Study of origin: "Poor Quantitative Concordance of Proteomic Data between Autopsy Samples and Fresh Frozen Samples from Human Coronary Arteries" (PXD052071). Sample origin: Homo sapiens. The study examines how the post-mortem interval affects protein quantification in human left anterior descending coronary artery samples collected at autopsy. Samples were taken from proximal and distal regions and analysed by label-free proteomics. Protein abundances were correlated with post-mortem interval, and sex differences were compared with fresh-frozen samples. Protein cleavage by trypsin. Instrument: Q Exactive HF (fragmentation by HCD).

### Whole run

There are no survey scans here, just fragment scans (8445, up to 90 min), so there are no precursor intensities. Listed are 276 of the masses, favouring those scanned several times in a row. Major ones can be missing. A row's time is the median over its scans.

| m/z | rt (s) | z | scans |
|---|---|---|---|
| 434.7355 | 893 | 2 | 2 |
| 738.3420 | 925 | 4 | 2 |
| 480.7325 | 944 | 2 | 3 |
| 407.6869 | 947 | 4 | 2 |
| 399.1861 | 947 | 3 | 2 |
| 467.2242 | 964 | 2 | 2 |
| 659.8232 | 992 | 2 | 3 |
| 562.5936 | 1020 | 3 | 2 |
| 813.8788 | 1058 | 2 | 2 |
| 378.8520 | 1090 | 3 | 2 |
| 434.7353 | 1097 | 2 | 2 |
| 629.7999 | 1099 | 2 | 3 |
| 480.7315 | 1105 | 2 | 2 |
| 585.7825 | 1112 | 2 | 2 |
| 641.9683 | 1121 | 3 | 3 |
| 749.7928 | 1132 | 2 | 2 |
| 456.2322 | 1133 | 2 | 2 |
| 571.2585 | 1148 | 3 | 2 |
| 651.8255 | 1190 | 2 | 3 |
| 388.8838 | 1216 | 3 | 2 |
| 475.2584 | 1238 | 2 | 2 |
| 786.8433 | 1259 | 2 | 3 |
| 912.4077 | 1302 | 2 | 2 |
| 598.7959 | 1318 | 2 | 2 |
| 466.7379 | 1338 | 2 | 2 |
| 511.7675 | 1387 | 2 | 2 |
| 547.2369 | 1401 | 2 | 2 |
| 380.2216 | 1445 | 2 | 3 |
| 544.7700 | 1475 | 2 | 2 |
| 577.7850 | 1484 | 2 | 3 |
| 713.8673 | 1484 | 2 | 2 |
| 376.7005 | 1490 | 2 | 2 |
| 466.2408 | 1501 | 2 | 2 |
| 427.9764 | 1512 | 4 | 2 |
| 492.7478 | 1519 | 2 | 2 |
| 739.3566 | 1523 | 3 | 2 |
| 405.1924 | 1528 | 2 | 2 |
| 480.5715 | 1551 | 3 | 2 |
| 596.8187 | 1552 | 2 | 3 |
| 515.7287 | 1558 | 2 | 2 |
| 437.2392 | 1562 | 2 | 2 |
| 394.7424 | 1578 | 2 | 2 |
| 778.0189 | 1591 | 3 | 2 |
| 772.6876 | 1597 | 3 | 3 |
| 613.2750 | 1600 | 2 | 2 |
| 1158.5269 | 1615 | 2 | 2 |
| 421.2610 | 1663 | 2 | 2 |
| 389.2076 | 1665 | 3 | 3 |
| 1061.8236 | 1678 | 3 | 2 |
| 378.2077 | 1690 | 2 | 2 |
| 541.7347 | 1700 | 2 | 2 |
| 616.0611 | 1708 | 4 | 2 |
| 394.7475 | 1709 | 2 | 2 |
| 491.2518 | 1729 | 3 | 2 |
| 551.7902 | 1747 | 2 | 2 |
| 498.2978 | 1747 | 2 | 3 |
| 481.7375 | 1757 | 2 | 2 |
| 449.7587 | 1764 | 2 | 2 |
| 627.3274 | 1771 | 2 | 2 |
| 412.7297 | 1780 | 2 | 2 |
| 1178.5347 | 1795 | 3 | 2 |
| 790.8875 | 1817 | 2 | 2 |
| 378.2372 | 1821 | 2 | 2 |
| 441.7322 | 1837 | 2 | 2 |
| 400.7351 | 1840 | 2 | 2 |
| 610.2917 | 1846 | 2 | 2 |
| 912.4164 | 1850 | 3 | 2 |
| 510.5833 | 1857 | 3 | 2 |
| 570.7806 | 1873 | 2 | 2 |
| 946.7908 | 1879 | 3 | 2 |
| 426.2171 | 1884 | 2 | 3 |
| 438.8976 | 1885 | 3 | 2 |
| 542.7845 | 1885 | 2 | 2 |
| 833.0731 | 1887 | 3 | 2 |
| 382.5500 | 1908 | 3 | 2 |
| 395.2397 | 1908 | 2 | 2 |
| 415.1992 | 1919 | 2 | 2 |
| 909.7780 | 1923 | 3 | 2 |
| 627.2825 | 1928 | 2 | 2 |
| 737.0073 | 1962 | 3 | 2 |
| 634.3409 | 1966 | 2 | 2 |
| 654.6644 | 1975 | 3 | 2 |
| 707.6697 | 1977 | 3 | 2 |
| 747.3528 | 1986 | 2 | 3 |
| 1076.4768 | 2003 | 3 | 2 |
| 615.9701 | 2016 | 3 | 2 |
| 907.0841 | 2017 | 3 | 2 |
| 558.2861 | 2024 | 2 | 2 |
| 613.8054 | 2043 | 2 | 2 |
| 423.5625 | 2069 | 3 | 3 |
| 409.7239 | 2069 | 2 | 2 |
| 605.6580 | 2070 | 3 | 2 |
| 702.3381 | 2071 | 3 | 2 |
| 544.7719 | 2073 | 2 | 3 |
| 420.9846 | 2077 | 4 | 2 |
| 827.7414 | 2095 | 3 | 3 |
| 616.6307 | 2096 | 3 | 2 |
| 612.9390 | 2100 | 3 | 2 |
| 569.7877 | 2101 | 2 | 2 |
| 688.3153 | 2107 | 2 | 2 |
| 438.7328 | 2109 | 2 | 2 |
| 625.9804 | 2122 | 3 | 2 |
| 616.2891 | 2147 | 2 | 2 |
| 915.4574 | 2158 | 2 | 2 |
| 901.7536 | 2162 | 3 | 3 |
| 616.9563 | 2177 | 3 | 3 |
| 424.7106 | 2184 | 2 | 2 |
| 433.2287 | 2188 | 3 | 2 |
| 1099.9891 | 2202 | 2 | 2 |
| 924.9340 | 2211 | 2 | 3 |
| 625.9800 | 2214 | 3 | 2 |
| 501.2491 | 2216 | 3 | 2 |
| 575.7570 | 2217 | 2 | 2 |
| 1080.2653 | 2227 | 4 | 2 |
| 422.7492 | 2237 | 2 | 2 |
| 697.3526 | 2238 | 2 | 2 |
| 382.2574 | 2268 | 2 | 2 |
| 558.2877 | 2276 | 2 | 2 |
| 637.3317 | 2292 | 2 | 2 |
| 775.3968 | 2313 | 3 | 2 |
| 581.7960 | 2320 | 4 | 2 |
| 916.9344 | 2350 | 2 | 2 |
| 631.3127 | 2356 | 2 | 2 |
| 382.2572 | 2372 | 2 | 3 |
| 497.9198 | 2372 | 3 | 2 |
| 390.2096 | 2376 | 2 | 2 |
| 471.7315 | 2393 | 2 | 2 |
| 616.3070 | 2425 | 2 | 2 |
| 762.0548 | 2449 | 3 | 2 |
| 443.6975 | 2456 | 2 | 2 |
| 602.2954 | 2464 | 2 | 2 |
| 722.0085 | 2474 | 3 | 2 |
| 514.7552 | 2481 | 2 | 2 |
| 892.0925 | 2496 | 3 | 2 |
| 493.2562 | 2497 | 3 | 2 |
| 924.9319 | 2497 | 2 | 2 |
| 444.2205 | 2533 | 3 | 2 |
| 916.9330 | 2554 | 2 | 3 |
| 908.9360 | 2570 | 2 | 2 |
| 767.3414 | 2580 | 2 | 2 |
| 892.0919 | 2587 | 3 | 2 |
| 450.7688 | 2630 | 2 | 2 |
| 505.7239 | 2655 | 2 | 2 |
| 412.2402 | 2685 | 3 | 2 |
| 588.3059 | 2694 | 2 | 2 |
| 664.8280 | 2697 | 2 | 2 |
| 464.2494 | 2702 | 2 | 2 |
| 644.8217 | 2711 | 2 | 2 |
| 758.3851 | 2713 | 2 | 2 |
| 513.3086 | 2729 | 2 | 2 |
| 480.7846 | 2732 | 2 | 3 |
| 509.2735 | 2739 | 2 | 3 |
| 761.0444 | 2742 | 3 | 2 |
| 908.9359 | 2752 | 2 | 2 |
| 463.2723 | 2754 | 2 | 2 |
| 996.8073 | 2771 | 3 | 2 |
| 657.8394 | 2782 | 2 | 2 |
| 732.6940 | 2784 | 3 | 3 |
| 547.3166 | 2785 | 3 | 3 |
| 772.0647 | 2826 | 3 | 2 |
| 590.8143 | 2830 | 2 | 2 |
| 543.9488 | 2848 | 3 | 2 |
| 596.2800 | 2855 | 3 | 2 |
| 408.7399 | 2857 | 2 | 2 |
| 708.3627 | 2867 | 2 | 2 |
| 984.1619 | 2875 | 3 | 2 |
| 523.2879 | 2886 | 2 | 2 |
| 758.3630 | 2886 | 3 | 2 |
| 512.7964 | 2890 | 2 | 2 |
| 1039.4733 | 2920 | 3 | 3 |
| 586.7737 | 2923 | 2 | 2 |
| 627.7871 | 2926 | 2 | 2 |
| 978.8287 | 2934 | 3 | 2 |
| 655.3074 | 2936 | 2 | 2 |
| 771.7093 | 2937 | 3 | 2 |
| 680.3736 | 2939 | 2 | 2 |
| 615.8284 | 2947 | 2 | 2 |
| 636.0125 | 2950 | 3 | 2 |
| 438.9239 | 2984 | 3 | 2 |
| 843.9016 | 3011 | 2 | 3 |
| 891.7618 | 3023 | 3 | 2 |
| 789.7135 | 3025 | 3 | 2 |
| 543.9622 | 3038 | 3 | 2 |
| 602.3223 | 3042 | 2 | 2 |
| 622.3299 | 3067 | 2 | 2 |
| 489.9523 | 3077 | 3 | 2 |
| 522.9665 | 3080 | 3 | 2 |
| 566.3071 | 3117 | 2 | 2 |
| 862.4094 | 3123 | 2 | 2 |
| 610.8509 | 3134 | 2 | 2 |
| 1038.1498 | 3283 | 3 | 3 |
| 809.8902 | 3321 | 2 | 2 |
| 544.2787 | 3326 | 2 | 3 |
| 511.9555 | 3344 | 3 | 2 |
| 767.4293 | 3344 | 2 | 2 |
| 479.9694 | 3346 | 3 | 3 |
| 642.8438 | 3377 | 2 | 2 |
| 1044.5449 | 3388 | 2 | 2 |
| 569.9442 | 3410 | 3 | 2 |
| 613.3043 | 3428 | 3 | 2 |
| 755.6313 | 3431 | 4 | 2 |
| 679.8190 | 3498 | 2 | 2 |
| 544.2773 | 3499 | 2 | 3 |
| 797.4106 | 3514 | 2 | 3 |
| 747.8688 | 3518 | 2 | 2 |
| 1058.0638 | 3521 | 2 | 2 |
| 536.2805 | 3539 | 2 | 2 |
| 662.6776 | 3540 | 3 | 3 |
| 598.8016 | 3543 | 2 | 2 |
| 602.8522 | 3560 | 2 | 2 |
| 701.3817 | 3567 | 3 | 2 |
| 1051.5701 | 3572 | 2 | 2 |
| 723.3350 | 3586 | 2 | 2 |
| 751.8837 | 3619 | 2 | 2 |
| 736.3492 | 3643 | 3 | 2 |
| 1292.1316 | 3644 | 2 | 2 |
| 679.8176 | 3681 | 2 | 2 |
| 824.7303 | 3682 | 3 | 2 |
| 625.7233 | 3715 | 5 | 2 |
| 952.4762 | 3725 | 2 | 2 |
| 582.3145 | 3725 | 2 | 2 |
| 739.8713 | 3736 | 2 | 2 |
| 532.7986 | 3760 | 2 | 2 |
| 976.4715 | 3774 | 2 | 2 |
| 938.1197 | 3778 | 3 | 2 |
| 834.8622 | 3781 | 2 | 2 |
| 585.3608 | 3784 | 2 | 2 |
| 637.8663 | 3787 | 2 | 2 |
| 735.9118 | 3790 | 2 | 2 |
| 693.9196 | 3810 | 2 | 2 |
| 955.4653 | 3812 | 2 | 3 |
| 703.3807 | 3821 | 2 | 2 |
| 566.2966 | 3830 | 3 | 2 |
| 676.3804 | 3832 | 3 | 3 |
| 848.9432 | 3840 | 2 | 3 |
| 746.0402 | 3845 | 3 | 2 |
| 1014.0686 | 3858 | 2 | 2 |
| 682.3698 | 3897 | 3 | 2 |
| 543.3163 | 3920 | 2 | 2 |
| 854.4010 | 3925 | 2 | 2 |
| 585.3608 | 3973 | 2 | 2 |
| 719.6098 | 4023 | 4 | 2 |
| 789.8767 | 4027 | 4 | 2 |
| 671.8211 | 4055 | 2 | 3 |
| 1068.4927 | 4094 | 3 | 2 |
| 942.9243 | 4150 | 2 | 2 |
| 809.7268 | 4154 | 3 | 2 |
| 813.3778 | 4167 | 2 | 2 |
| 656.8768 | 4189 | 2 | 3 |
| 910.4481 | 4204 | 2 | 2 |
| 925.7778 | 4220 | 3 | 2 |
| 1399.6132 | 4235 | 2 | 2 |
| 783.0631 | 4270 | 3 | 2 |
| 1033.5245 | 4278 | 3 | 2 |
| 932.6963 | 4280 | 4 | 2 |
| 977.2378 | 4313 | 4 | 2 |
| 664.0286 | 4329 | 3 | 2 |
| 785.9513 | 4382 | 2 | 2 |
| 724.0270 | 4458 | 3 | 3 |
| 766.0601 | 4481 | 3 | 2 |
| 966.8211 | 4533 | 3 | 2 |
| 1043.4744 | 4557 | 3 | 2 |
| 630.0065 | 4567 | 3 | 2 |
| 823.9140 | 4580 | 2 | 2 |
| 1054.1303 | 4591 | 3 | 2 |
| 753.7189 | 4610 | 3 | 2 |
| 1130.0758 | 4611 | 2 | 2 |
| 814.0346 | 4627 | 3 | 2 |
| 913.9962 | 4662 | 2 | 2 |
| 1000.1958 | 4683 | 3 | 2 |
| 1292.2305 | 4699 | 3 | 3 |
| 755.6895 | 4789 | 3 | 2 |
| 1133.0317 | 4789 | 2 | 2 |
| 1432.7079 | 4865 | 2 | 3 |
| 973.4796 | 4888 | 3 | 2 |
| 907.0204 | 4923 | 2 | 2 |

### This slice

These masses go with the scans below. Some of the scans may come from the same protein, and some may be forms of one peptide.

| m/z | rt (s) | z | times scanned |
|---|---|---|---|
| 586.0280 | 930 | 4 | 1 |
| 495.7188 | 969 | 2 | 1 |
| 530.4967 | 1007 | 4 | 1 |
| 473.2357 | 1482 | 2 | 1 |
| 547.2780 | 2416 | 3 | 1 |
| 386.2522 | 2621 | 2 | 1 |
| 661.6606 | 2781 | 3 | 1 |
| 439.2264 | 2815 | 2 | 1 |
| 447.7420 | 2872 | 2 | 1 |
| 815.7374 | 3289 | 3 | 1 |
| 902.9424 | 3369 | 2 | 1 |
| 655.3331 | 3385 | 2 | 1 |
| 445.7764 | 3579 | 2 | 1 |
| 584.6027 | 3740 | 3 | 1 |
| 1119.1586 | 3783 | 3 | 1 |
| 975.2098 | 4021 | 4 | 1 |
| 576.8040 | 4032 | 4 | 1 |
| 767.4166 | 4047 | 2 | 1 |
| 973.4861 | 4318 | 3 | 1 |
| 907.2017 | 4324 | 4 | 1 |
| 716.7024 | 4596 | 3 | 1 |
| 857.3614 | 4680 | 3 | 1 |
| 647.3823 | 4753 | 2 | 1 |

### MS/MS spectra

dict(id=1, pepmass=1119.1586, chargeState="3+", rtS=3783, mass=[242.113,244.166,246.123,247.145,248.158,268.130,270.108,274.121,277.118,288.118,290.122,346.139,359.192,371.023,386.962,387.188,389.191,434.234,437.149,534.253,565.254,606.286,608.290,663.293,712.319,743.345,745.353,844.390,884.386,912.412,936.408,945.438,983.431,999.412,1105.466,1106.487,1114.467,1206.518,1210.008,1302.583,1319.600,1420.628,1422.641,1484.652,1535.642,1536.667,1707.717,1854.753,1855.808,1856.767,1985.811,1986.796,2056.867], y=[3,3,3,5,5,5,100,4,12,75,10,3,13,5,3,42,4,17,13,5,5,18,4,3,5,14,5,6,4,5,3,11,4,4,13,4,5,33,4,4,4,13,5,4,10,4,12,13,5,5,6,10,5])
Best candidate: DTAVFEC(cam)LPQHAMFGNDTITC(cam)TTHGN(deam)WTK with an M+2 precursor
Confidence: probable
Protein: Beta-2-glycoprotein 1 (APOH, P02749)
Peak identities: {"y2": 248.158, "y3": 434.234, "y5": 606.286, "y6": 743.345, "y7": 844.390, "y8": 945.438, "y9": 1105.466, "y10": 1206.518, "y11": 1319.600, "y12": 1420.628, "b3": 288.118, "b4": 387.188, "b5": 534.253, "b6": 663.293, "b8": 936.408, "y11-NH3": 1302.583, "b3-H2O": 270.108, "a4": 359.192, "C(cam)L internal": 274.121, "FE internal": 277.118, "FEC(cam) internal": 437.149, "PQHAM internal": 565.254, "PQHAMF internal": 712.319}

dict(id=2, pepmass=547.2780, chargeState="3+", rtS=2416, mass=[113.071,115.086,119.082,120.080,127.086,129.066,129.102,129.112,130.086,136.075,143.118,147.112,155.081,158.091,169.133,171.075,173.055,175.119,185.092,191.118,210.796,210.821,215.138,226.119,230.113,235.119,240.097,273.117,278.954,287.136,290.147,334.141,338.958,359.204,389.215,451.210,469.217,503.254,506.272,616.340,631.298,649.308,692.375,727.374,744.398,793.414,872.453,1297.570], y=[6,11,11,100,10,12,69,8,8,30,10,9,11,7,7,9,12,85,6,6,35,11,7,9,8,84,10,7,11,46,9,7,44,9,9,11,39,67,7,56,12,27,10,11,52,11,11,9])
Best candidate: HPSFPTTQQLNVDR
Confidence: confident
Protein: Nidogen-2 (NID2, Q14112)
Peak identities: {"y1": 175.119, "y2": 290.147, "y3": 389.215, "y4": 503.254, "y5": 616.340, "y6": 744.398, "y7": 872.453, "b2": 235.119, "b4": 469.217, "y1-NH3": 158.091, "y2-NH3": 273.117, "y6-NH3": 727.374, "b4-H2O": 451.210, "b6-H2O": 649.308, "PS internal": 185.092, "TQ internal": 230.113, "imm. F": 120.080, "imm. R": 129.112}

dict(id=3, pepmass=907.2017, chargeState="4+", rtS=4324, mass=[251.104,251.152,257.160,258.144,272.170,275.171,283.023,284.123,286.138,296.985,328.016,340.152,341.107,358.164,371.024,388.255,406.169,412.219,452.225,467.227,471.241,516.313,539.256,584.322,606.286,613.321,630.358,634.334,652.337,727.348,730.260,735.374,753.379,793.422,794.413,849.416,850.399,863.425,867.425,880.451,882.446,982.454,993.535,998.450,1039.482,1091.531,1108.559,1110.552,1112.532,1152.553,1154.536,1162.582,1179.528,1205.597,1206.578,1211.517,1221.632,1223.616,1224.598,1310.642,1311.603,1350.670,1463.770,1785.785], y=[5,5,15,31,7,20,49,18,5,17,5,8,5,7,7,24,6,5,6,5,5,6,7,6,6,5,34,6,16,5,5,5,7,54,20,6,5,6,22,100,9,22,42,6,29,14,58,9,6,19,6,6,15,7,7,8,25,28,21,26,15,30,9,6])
Best candidate: LSHNSLTNN(deam)GLASNTFNSSSLLELDLSYNQLQK with an M+2 precursor
Confidence: probable
Protein: Fibromodulin (FMOD, Q06828)
Peak identities: {"y2": 275.171, "y3": 388.255, "y4": 516.313, "y5": 630.358, "y6": 793.422, "y7": 880.451, "y8": 993.535, "y9": 1108.559, "y10": 1221.632, "y11": 1350.670, "y12": 1463.770, "b4": 452.225, "b5": 539.256, "b6": 652.337, "b7": 753.379, "b8": 867.425, "b9": 982.454, "b10": 1039.482, "b11": 1152.553, "b12": 1223.616, "b13": 1310.642, "y2-H2O": 257.160, "y2-NH3": 258.144, "y5-NH3": 613.321, "y7-NH3": 863.425, "y9-NH3": 1091.531, "b6-H2O": 634.334, "b7-H2O": 735.374, "b8-H2O": 849.416, "b8-NH3": 850.399, "b12-H2O": 1205.597, "b12-NH3": 1206.578, "SY internal": 251.104, "N(deam)GL internal": 286.138, "YNQ internal": 406.169, "LELD internal": 471.241}

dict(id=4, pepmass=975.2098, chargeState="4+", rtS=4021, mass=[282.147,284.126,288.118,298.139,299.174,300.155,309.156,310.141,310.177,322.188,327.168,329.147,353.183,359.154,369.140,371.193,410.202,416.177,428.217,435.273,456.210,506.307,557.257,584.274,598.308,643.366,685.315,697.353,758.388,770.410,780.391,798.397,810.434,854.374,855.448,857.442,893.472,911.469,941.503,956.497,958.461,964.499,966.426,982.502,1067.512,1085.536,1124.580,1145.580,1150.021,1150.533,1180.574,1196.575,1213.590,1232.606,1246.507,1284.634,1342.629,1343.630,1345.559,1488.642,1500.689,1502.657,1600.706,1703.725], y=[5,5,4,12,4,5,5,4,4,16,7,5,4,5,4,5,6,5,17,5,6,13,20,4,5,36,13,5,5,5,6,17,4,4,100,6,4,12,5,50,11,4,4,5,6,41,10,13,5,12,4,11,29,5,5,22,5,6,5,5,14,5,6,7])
Best candidate: TPTQEQLLAAAMAAARGEDEDEVSEAQETPDHAIFR
Confidence: confident
Protein: Adipocyte enhancer-binding protein 1 (AEBP1, Q8IUX7)
Peak identities: {"y2": 322.188, "y3": 435.273, "y4": 506.307, "y5": 643.366, "y6": 758.388, "y7": 855.448, "y8": 956.497, "y9": 1085.536, "y10": 1213.590, "y11": 1284.634, "y13": 1500.689, "b3": 300.155, "b4": 428.217, "b5": 557.257, "b6": 685.315, "b7": 798.397, "b8": 911.469, "b9": 982.502, "b11": 1124.580, "b22(2+)": 1150.021, "y6-NH3(2+)": 371.193, "y9-H2O": 1067.512, "y10-NH3": 1196.575, "y10-H2O(2+)": 598.308, "b3-H2O": 282.147, "b4-H2O": 410.202, "b7-H2O": 780.391, "b8-H2O": 893.472, "b9-H2O": 964.499, "SEA internal": 288.118, "PTQ-H2O internal": 309.156, "PTQ internal": 327.168, "EAQ internal": 329.147, "TQE internal": 359.154, "SEAQ internal": 416.177, "PTQE internal": 456.210, "PTQEQL internal": 697.353, "b22(2+) iso1": 1150.533}

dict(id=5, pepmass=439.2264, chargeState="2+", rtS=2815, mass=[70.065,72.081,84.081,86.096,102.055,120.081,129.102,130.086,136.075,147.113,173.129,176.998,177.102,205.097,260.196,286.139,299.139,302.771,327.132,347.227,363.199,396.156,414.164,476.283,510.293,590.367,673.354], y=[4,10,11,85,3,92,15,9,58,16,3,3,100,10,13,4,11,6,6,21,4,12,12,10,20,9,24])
Best candidate: GFYYSLK
Confidence: confident
Protein: Microfibril-associated glycoprotein 4 (MFAP4, P55083)
Peak identities: {"y1": 147.113, "y2": 260.196, "y3": 347.227, "y4": 510.293, "y5": 673.354, "b2": 205.097, "y1-H2O": 129.102, "y1-NH3": 130.086, "a2": 177.102, "YY-CO internal": 299.139, "YY internal": 327.132, "YYS-H2O internal": 396.156, "YYS internal": 414.164, "imm. K-NH3": 84.081, "imm. L/I": 86.096, "imm. F": 120.081, "imm. Y": 136.075}

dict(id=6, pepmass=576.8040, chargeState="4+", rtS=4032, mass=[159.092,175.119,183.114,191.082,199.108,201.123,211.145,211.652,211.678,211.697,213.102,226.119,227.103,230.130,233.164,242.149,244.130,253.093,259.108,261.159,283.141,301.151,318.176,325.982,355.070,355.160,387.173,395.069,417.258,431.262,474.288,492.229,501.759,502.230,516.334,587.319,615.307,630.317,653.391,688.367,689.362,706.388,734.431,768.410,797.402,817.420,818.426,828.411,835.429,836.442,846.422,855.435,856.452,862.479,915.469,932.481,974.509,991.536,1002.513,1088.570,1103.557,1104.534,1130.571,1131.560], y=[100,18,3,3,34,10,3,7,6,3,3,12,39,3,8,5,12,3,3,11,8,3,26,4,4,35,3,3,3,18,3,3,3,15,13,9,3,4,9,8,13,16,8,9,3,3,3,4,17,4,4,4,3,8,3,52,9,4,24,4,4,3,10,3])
Best candidate: RFLVHDSFWALPEQFLGNK
Confidence: confident
Protein: Basement membrane-specific heparan sulfate proteoglycan core protein (HSPG2, P98160)
Peak identities: {"y2": 261.159, "y3": 318.176, "y4": 431.262, "y6": 706.388, "y7": 835.429, "y8": 932.481, "b3": 417.258, "b4": 516.334, "b5": 653.391, "b6": 768.410, "b7": 855.435, "b8": 1002.513, "b8(2+)": 501.759, "b10(2+)": 630.317, "y2-NH3": 244.130, "y3-NH3": 301.151, "y6-NH3": 689.362, "y7-H2O": 817.420, "y8-NH3": 915.469, "PE-CO internal": 199.108, "LP internal": 211.145, "PE internal": 227.103, "HD internal": 253.093, "PEQ internal": 355.160, "PEQF internal": 502.230, "PEQFL internal": 615.307, "imm. W": 159.092}

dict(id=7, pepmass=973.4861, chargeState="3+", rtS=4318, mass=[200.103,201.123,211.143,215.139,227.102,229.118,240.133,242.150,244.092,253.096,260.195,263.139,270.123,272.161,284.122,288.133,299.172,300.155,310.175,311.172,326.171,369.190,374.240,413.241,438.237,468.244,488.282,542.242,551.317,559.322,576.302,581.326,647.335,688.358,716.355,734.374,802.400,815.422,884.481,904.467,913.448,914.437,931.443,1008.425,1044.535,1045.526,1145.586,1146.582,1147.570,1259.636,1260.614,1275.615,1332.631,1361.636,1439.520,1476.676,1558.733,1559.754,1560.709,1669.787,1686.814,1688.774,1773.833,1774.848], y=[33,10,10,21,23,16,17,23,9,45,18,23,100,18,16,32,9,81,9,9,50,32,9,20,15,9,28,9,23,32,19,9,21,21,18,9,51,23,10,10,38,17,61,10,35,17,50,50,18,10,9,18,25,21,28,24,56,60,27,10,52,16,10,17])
Best candidate: AVEIYASVAQLSPLDSETLENEANNIK
Confidence: probable
Protein: Laminin subunit gamma-1 (LAMC1, P11047)
Peak identities: {"y2": 260.195, "y3": 374.240, "y4": 488.282, "y5": 559.322, "y6": 688.358, "y7": 802.400, "y8": 931.443, "y9": 1044.535, "y10": 1145.586, "y12": 1361.636, "y13": 1476.676, "y15": 1686.814, "y16": 1773.833, "b3": 300.155, "b4": 413.241, "b5": 576.302, "b6": 647.335, "b7": 734.374, "b9": 904.467, "y8-H2O": 913.448, "y8-NH3": 914.437, "y15-NH3": 1669.787, "b7-H2O": 716.355, "b8-H2O": 815.422, "a3": 272.161, "AQ internal": 200.103, "LS internal": 201.123, "PL internal": 211.143, "TL internal": 215.139, "VE internal": 229.118, "QL internal": 242.150, "EN internal": 244.092, "VAQ internal": 299.172, "PLD internal": 326.171, "PLDSE internal": 542.242, "y10 iso1": 1146.582, "y16 iso1": 1774.848}

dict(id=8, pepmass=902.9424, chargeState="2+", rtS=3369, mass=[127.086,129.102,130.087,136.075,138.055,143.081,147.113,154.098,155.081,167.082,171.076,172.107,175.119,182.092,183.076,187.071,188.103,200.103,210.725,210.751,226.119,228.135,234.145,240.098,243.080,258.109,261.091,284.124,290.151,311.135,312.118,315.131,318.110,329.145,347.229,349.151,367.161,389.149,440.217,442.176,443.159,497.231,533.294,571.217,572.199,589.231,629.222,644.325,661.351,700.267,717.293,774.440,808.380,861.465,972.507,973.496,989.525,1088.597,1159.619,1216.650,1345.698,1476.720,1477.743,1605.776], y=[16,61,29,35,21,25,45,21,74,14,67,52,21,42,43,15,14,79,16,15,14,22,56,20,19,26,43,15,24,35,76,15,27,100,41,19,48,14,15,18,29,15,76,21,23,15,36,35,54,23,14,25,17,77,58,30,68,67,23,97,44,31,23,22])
Best candidate: QAEMEGAVQSIQGELSK
Confidence: confident
Protein: Caveolae-associated protein 1 (CAVIN1, Q6NZI2)
Peak identities: {"y1": 147.113, "y2": 234.145, "y3": 347.229, "y5": 533.294, "y6": 661.351, "y7": 774.440, "y8": 861.465, "y9": 989.525, "y10": 1088.597, "y11": 1159.619, "y12": 1216.650, "y13": 1345.698, "y14": 1476.720, "y15": 1605.776, "b2": 200.103, "b3": 329.145, "b5": 589.231, "b7": 717.293, "y1-H2O": 129.102, "y1-NH3": 130.087, "y6-NH3": 644.325, "y9-NH3": 972.507, "b2-H2O": 182.092, "b2-NH3": 183.076, "b3-H2O": 311.135, "b3-NH3": 312.118, "b4-H2O": 442.176, "b4-NH3": 443.159, "b5-H2O": 571.217, "b5-NH3": 572.199, "b6-NH3": 629.222, "b7-NH3": 700.267, "a2": 172.107, "EG internal": 187.071, "VQ internal": 228.135, "EGA-H2O internal": 240.098, "EM-H2O internal": 243.080, "EGA internal": 258.109, "EM internal": 261.091, "QGE internal": 315.131, "MEG internal": 318.110, "MEGA internal": 389.149}

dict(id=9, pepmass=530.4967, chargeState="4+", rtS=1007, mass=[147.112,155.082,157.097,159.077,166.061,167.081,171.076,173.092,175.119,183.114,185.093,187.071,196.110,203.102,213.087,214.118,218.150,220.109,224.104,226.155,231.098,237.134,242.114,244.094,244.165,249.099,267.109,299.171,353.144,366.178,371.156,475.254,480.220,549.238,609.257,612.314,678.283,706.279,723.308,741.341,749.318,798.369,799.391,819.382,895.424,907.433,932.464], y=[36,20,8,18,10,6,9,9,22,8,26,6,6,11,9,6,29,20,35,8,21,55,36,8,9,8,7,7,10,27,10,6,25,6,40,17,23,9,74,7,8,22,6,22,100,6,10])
Best candidate: VHENENIGTTEPGEHQEAK
Confidence: confident
Protein: SPARC-like protein 1 (SPARCL1, Q14515)
Peak identities: {"y1": 147.112, "y2": 218.150, "y4": 475.254, "y5": 612.314, "y6": 741.341, "y7": 798.369, "y8": 895.424, "b2": 237.134, "b3": 366.178, "b4": 480.220, "b5": 609.257, "b6": 723.308, "b6-NH3": 706.279, "PG internal": 155.082, "GT internal": 159.077, "TT-H2O internal": 185.093, "GE internal": 187.071, "TT internal": 203.102, "TE-H2O internal": 213.087, "TE internal": 231.098, "EN internal": 244.094, "HE-H2O internal": 249.099, "HE internal": 267.109, "PGEHQ internal": 549.238, "PGEHQE internal": 678.283}

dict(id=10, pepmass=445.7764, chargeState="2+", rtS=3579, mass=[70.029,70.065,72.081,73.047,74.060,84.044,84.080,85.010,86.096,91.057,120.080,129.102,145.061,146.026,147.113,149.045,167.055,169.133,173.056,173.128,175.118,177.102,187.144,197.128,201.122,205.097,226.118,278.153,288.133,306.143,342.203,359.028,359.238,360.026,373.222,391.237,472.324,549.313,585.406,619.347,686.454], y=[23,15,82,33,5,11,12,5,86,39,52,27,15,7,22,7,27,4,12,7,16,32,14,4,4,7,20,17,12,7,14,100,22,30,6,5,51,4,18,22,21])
Best candidate: GFTLIALR
Confidence: confident
Protein: Spondin-1 (SPON1, Q9HCB6)
Peak identities: {"y1": 175.118, "y3": 359.238, "y4": 472.324, "y5": 585.406, "y6": 686.454, "b2": 205.097, "b3": 306.143, "b3-H2O": 288.133, "a2": 177.102, "imm. T": 74.060, "imm. L/I": 86.096, "imm. F": 120.080}

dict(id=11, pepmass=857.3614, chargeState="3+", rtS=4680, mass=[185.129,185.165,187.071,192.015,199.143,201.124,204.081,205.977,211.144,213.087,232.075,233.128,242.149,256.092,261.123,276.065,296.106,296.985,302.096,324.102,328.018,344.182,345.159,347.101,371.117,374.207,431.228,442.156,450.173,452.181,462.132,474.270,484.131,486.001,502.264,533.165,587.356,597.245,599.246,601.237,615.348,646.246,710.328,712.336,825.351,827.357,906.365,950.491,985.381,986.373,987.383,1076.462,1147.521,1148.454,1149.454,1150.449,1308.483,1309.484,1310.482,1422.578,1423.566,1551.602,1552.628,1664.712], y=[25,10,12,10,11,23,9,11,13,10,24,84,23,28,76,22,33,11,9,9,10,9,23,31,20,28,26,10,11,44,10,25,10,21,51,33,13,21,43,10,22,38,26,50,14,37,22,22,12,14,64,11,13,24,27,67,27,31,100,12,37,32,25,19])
Best candidate: ADDC(cam)ALPYLGAIC(cam)YC(cam)DLFC(cam)N(deam)R with an M+2 precursor
Confidence: unlikely
Protein: Tubulointerstitial nephritis antigen-like (TINAGL1, Q9GZM7), if the peptide is right
Peak identities: {"y3": 450.173, "y4": 597.245, "y5": 710.328, "y6": 825.351, "y7": 985.381, "y8": 1148.454, "y9": 1308.483, "b2": 187.071, "b3": 302.096, "b4": 462.132, "b5": 533.165, "b6": 646.246, "b8": 906.365, "b10": 1076.462, "b11": 1147.521, "y8 iso1": 1149.454, "y8 iso2": 1150.449, "y9 iso1": 1309.484, "y9 iso2": 1310.482}

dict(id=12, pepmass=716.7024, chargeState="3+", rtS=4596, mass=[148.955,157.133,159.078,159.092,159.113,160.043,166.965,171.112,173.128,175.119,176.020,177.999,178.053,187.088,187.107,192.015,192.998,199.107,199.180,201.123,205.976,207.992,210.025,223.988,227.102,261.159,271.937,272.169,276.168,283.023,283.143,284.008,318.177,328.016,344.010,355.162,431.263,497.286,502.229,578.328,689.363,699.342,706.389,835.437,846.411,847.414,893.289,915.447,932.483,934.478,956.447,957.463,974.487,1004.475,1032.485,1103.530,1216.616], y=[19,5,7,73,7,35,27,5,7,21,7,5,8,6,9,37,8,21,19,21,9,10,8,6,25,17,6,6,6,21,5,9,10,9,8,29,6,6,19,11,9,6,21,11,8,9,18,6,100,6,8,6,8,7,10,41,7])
Compared with scan 6, this peptide measures about 156.10 Da lighter. Shared peaks include scan 6's y3, y4, y6, y7 and y8. Moved by the same mass: that scan's b3 to 261.159 (b2 here), b5 to 497.286 (b4 here), b7 to 699.342 (b6 here), b8 to 846.411 (b7 here).
Best candidate: FLVHDSFWALPEQFLGNK
Confidence: confident
Protein: Basement membrane-specific heparan sulfate proteoglycan core protein (HSPG2, P98160)
Peak identities: {"y3": 318.177, "y4": 431.263, "y5": 578.328, "y6": 706.389, "y7": 835.437, "y8": 932.483, "b2": 261.159, "b4": 497.286, "b6": 699.342, "b7": 846.411, "b8": 1032.485, "b9": 1103.530, "b10": 1216.616, "y6-NH3": 689.363, "y8-NH3": 915.447, "PEQ internal": 355.162, "PEQF internal": 502.229, "imm. W": 159.092}

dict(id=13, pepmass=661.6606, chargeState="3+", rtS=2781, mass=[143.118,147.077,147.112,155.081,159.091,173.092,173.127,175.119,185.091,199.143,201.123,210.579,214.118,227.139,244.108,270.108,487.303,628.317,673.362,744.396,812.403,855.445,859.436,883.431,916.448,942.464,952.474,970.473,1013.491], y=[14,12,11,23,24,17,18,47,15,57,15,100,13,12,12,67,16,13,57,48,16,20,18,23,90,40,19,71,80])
Best candidate: GWLRDPSASPGDAGEQAIR
Confidence: confident
Protein: Vinculin (VCL, P18206)
Peak identities: {"y1": 175.119, "y4": 487.303, "y6": 673.362, "y7": 744.396, "y8": 859.436, "y9": 916.448, "y10": 1013.491, "b2": 244.108, "b5": 628.317, "b7": 812.403, "b8": 883.431, "b9": 970.473, "b9-H2O": 952.474, "a8": 855.445, "PG internal": 155.081, "PS internal": 185.091, "PGD internal": 270.108, "imm. W": 159.091}

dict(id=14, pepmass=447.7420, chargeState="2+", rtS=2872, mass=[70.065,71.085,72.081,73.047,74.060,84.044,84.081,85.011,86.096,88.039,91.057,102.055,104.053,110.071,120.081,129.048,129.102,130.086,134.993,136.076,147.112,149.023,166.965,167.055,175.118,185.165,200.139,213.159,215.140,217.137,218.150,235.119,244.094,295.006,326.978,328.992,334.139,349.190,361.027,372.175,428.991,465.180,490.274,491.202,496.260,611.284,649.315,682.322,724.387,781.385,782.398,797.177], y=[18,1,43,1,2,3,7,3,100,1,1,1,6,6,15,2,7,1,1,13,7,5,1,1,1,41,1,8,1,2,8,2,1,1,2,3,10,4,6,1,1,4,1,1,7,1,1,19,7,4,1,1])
Best candidate: LVADFMAK
Confidence: confident
Protein: All-trans-retinol dehydrogenase [NAD(+)] ADH1B (ADH1B, P00325) (or a close relative)
Peak identities: {"y1": 147.112, "y2": 218.150, "y3": 349.190, "y4": 496.260, "y5": 611.284, "y6": 682.322, "y7": 781.385, "b2": 213.159, "y1-H2O": 129.102, "y1-NH3": 130.086, "y2-H2O": 200.139, "a2": 185.165, "ADF internal": 334.139, "ADFM internal": 465.180, "imm. V": 72.081, "imm. K-NH3": 84.081, "imm. L/I": 86.096, "imm. D": 88.039, "imm. M": 104.053, "imm. F": 120.081}

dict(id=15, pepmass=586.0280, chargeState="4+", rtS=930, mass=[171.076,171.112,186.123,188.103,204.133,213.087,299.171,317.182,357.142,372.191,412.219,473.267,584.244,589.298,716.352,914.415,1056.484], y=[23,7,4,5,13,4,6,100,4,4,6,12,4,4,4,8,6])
Best candidate: not identified

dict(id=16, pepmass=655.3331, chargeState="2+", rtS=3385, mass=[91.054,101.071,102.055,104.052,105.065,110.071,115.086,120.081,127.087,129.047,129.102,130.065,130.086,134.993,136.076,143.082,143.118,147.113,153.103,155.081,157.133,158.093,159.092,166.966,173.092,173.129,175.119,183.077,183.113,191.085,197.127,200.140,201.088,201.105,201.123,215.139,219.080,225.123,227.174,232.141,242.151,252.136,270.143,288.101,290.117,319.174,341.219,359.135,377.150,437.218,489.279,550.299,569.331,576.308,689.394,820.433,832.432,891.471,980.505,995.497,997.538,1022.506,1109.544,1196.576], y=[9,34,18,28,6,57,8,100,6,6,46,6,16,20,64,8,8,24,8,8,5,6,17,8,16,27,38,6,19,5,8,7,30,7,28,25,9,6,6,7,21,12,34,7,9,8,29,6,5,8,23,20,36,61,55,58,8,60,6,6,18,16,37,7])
Best candidate: LSSMAMISGLSGR
Confidence: confident
Protein: Myosin light chain kinase, smooth muscle (MYLK, Q15746)
Peak identities: {"y1": 175.119, "y2": 232.141, "y3": 319.174, "y5": 489.279, "y6": 576.308, "y7": 689.394, "y8": 820.433, "y9": 891.471, "y10": 1022.506, "y11": 1109.544, "y12": 1196.576, "b2": 201.123, "y1-NH3": 158.093, "b2-H2O": 183.113, "b3-H2O": 270.143, "a2": 173.129, "SMA internal": 290.117, "SSMA internal": 377.150, "imm. M": 104.052}

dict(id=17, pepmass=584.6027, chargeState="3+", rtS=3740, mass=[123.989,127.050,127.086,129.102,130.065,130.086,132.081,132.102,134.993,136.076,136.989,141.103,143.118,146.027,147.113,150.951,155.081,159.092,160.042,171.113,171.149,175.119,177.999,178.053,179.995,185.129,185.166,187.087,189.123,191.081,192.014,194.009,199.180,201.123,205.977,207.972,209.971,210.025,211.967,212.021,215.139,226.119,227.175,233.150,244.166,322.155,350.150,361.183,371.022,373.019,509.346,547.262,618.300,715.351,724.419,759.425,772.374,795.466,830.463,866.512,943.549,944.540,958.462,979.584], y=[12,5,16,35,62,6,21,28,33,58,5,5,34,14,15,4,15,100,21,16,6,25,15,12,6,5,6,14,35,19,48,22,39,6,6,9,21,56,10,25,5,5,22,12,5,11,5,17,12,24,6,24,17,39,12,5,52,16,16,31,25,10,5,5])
Best candidate: YWTAANSWGPAWGER
Confidence: confident
Protein: Tubulointerstitial nephritis antigen-like (TINAGL1, Q9GZM7)
Peak identities: {"y1": 175.119, "y3": 361.183, "y4": 547.262, "y5": 618.300, "y6": 715.351, "y7": 772.374, "y8": 958.462, "b2": 350.150, "a2": 322.155, "GPA internal": 226.119, "imm. Y": 136.076, "imm. W": 159.092}

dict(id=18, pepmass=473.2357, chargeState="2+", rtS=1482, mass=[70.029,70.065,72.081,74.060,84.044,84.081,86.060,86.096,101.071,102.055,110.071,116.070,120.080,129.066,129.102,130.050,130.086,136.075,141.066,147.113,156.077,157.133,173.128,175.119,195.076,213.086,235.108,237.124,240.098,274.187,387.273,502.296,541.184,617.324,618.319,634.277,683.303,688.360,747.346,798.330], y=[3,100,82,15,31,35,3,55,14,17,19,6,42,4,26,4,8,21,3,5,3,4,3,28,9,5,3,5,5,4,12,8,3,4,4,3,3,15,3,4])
Best candidate: QEADDIVR
Confidence: confident
Protein: Laminin subunit gamma-1 (LAMC1, P11047)
Peak identities: {"y1": 175.119, "y2": 274.187, "y3": 387.273, "y4": 502.296, "y5": 617.324, "y6": 688.360, "b2-H2O": 240.098, "b5-H2O": 541.184, "a1": 101.071, "imm. V": 72.081, "imm. E-H2O": 84.044, "imm. L/I": 86.096, "imm. E": 102.055}

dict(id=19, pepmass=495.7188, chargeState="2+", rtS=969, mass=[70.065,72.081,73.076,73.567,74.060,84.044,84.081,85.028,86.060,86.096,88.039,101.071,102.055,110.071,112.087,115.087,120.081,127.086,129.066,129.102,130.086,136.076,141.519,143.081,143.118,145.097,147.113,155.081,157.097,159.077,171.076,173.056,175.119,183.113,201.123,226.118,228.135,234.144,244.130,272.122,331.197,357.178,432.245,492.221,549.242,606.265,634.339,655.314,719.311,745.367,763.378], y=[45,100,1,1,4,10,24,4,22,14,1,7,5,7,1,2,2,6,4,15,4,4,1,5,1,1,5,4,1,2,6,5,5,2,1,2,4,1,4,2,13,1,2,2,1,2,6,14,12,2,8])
Best candidate: GDVM(ox)DFYK
Confidence: likely
Protein: Glucocorticoid receptor (NR3C1, P04150), if the peptide is right
Peak identities: {"y1": 147.113, "y5": 719.311, "b2": 173.056, "b3": 272.122, "y1-H2O": 129.102, "y1-NH3": 130.086, "a3": 244.130, "imm. V": 72.081, "imm. K-NH3": 84.081, "imm. D": 88.039, "imm. F": 120.081, "imm. Y": 136.076}
Probably co-isolated: AGVETTTPSK, 2+, precursor 495.76. Ions: b2 129.066, b3 228.135, y2 234.144, y3 331.197, b4 357.178, y4 432.245, y6 634.339, y7 763.378

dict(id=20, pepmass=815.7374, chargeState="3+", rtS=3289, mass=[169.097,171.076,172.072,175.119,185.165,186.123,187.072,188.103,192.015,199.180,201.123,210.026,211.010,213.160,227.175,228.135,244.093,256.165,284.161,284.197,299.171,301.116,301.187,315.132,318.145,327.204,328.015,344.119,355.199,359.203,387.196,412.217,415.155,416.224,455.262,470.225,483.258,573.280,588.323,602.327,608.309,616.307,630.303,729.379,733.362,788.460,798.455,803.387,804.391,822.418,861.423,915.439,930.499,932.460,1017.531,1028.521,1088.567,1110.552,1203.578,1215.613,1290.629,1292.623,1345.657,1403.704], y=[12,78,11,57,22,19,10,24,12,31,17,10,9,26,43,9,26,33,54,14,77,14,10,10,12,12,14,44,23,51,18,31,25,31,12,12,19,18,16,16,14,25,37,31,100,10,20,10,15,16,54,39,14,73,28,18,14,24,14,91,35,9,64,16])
Best candidate: GEP(ox)GLQGFP(ox)GKP(ox)GFLGEVGPP(ox)GMR
Confidence: unlikely
Protein: Collagen alpha-1(VIII) chain (COL8A1, P27658), if the peptide is right
Peak identities: {"y1": 175.119, "y5": 573.280, "y6": 630.303, "y7": 729.379, "y9": 915.439, "y10": 1028.521, "y13": 1345.657, "y16(2+)": 822.418, "b2": 187.072, "b5": 470.225}

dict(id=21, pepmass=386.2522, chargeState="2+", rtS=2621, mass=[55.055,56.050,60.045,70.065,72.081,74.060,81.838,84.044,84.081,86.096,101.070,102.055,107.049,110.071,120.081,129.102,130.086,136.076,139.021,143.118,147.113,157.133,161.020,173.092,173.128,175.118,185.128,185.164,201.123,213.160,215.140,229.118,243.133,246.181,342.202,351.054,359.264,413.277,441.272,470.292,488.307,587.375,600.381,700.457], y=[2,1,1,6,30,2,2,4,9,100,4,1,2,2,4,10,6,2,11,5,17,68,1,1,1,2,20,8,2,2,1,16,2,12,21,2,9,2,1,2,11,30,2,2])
Best candidate: ALEVLVK
Confidence: probable
Alternatives: ALVELVK (unlikely)
Protein: ATP-dependent RNA helicase DDX55 (DDX55, Q8NHQ9)
Peak identities (first sequence): {"y1": 147.113, "y2": 246.181, "y3": 359.264, "y5": 587.375, "y6": 700.457, "b2": 185.128, "y1-H2O": 129.102, "y1-NH3": 130.086, "a2": 157.133, "VL-CO internal": 185.164, "EV-CO internal": 201.123, "VL internal": 213.160, "LE-CO internal": 215.140, "EV internal": 229.118, "LE internal": 243.133, "LEV internal": 342.202, "EVLV internal": 441.272, "imm. V": 72.081, "imm. E-H2O": 84.044, "imm. K-NH3": 84.081, "imm. L/I": 86.096, "imm. E": 102.055}

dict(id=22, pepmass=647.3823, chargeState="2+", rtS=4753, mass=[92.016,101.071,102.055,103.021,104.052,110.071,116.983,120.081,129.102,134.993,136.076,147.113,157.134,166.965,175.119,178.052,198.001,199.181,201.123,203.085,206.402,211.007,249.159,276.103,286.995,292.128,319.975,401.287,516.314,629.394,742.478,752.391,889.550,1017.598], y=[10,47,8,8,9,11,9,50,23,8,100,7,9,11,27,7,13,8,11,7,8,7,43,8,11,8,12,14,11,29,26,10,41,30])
Best candidate: LYQFLLDLLR
Confidence: confident
Protein: Transcription factor PU.1 (SPI1, P17947)
Peak identities: {"y1": 175.119, "y3": 401.287, "y4": 516.314, "y5": 629.394, "y6": 742.478, "y7": 889.550, "y8": 1017.598, "a2": 249.159, "YQ internal": 292.128, "imm. Q": 101.071, "imm. F": 120.081, "imm. Y": 136.076}

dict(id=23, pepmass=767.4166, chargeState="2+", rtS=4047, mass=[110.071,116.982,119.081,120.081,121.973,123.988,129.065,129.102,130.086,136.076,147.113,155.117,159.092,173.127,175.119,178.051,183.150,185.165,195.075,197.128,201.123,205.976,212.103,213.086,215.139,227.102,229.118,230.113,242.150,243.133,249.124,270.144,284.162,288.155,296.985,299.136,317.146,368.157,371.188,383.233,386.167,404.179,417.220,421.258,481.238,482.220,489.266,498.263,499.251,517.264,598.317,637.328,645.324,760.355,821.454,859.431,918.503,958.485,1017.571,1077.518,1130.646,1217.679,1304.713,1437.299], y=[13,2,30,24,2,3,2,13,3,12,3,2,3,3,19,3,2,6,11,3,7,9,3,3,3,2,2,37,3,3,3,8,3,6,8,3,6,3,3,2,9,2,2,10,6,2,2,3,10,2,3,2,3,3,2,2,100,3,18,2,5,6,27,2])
Best candidate: TQSSLVPALTDFVR
Confidence: confident
Protein: Protein CutA (CUTA, O60888)
Peak identities: {"y1": 175.119, "y3": 421.258, "y5": 637.328, "y7": 821.454, "y8": 918.503, "y9": 1017.571, "y10": 1130.646, "y11": 1217.679, "y12": 1304.713, "b2": 230.113, "b3": 317.146, "b4": 404.179, "b5": 517.264, "b2-H2O": 212.103, "b2-NH3": 213.086, "b3-H2O": 299.136, "b4-H2O": 386.167, "b5-H2O": 499.251, "b6-H2O": 598.317, "a5": 489.266, "SL-CO internal": 173.127, "VP internal": 197.128, "SL internal": 201.123, "LT internal": 215.139, "SSL-H2O internal": 270.144, "SSL internal": 288.155, "PALTDF internal": 645.324, "imm. F": 120.081}

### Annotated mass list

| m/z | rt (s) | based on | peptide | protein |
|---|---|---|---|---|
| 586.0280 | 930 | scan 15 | no label | - |
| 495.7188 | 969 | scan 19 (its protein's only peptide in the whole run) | GDVM(ox)DFYK (uncertain) | NR3C1, if the peptide is right (rests on one peptide) |
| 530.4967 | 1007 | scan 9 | VHENENIGTTEPGEHQEAK | SPARCL1 |
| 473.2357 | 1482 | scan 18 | QEADDIVR | LAMC1 |
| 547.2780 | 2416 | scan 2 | HPSFPTTQQLNVDR | NID2 |
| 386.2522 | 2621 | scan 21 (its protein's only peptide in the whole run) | ALEVLVK | DDX55 (rests on one peptide) |
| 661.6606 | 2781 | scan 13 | GWLRDPSASPGDAGEQAIR | VCL |
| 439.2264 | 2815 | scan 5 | GFYYSLK | MFAP4 |
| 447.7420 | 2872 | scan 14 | LVADFMAK | ADH1B (or a close relative) |
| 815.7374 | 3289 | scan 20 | GEP(ox)GLQGFP(ox)GKP(ox)GFLGEVGPP(ox)GMR (only a guess) | COL8A1, if the peptide is right |
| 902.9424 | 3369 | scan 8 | QAEMEGAVQSIQGELSK | CAVIN1 |
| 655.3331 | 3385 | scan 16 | LSSMAMISGLSGR | MYLK |
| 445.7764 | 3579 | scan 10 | GFTLIALR | SPON1 |
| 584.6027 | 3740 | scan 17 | YWTAANSWGPAWGER | TINAGL1 |
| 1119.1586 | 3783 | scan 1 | DTAVFEC(cam)LPQHAMFGNDTITC(cam)TTHGN(deam)WTK with an M+2 precursor | APOH |
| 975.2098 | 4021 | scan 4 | TPTQEQLLAAAMAAARGEDEDEVSEAQETPDHAIFR | AEBP1 |
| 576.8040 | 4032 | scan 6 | RFLVHDSFWALPEQFLGNK | HSPG2 |
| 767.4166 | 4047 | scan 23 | TQSSLVPALTDFVR | CUTA |
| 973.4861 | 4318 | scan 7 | AVEIYASVAQLSPLDSETLENEANNIK | LAMC1 |
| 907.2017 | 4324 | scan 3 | LSHNSLTNN(deam)GLASNTFNSSSLLELDLSYNQLQK with an M+2 precursor | FMOD |
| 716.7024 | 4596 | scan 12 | FLVHDSFWALPEQFLGNK | HSPG2 |
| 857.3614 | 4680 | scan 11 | ADDC(cam)ALPYLGAIC(cam)YC(cam)DLFC(cam)N(deam)R with an M+2 precursor (only a guess) | TINAGL1, if the peptide is right |
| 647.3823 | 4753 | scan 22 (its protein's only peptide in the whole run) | LYQFLLDLLR | SPI1 (rests on one peptide) |

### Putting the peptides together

- Scans 6 and 12: 2 peptides of Basement membrane-specific heparan sulfate proteoglycan core protein (HSPG2, P98160). These scans cover residues 588-606 of its 4391 residues.
- Scans 7 and 18: 2 peptides of Laminin subunit gamma-1 (LAMC1, P11047). These scans cover residues 1192-1199 and 1264-1290 of its 1609 residues.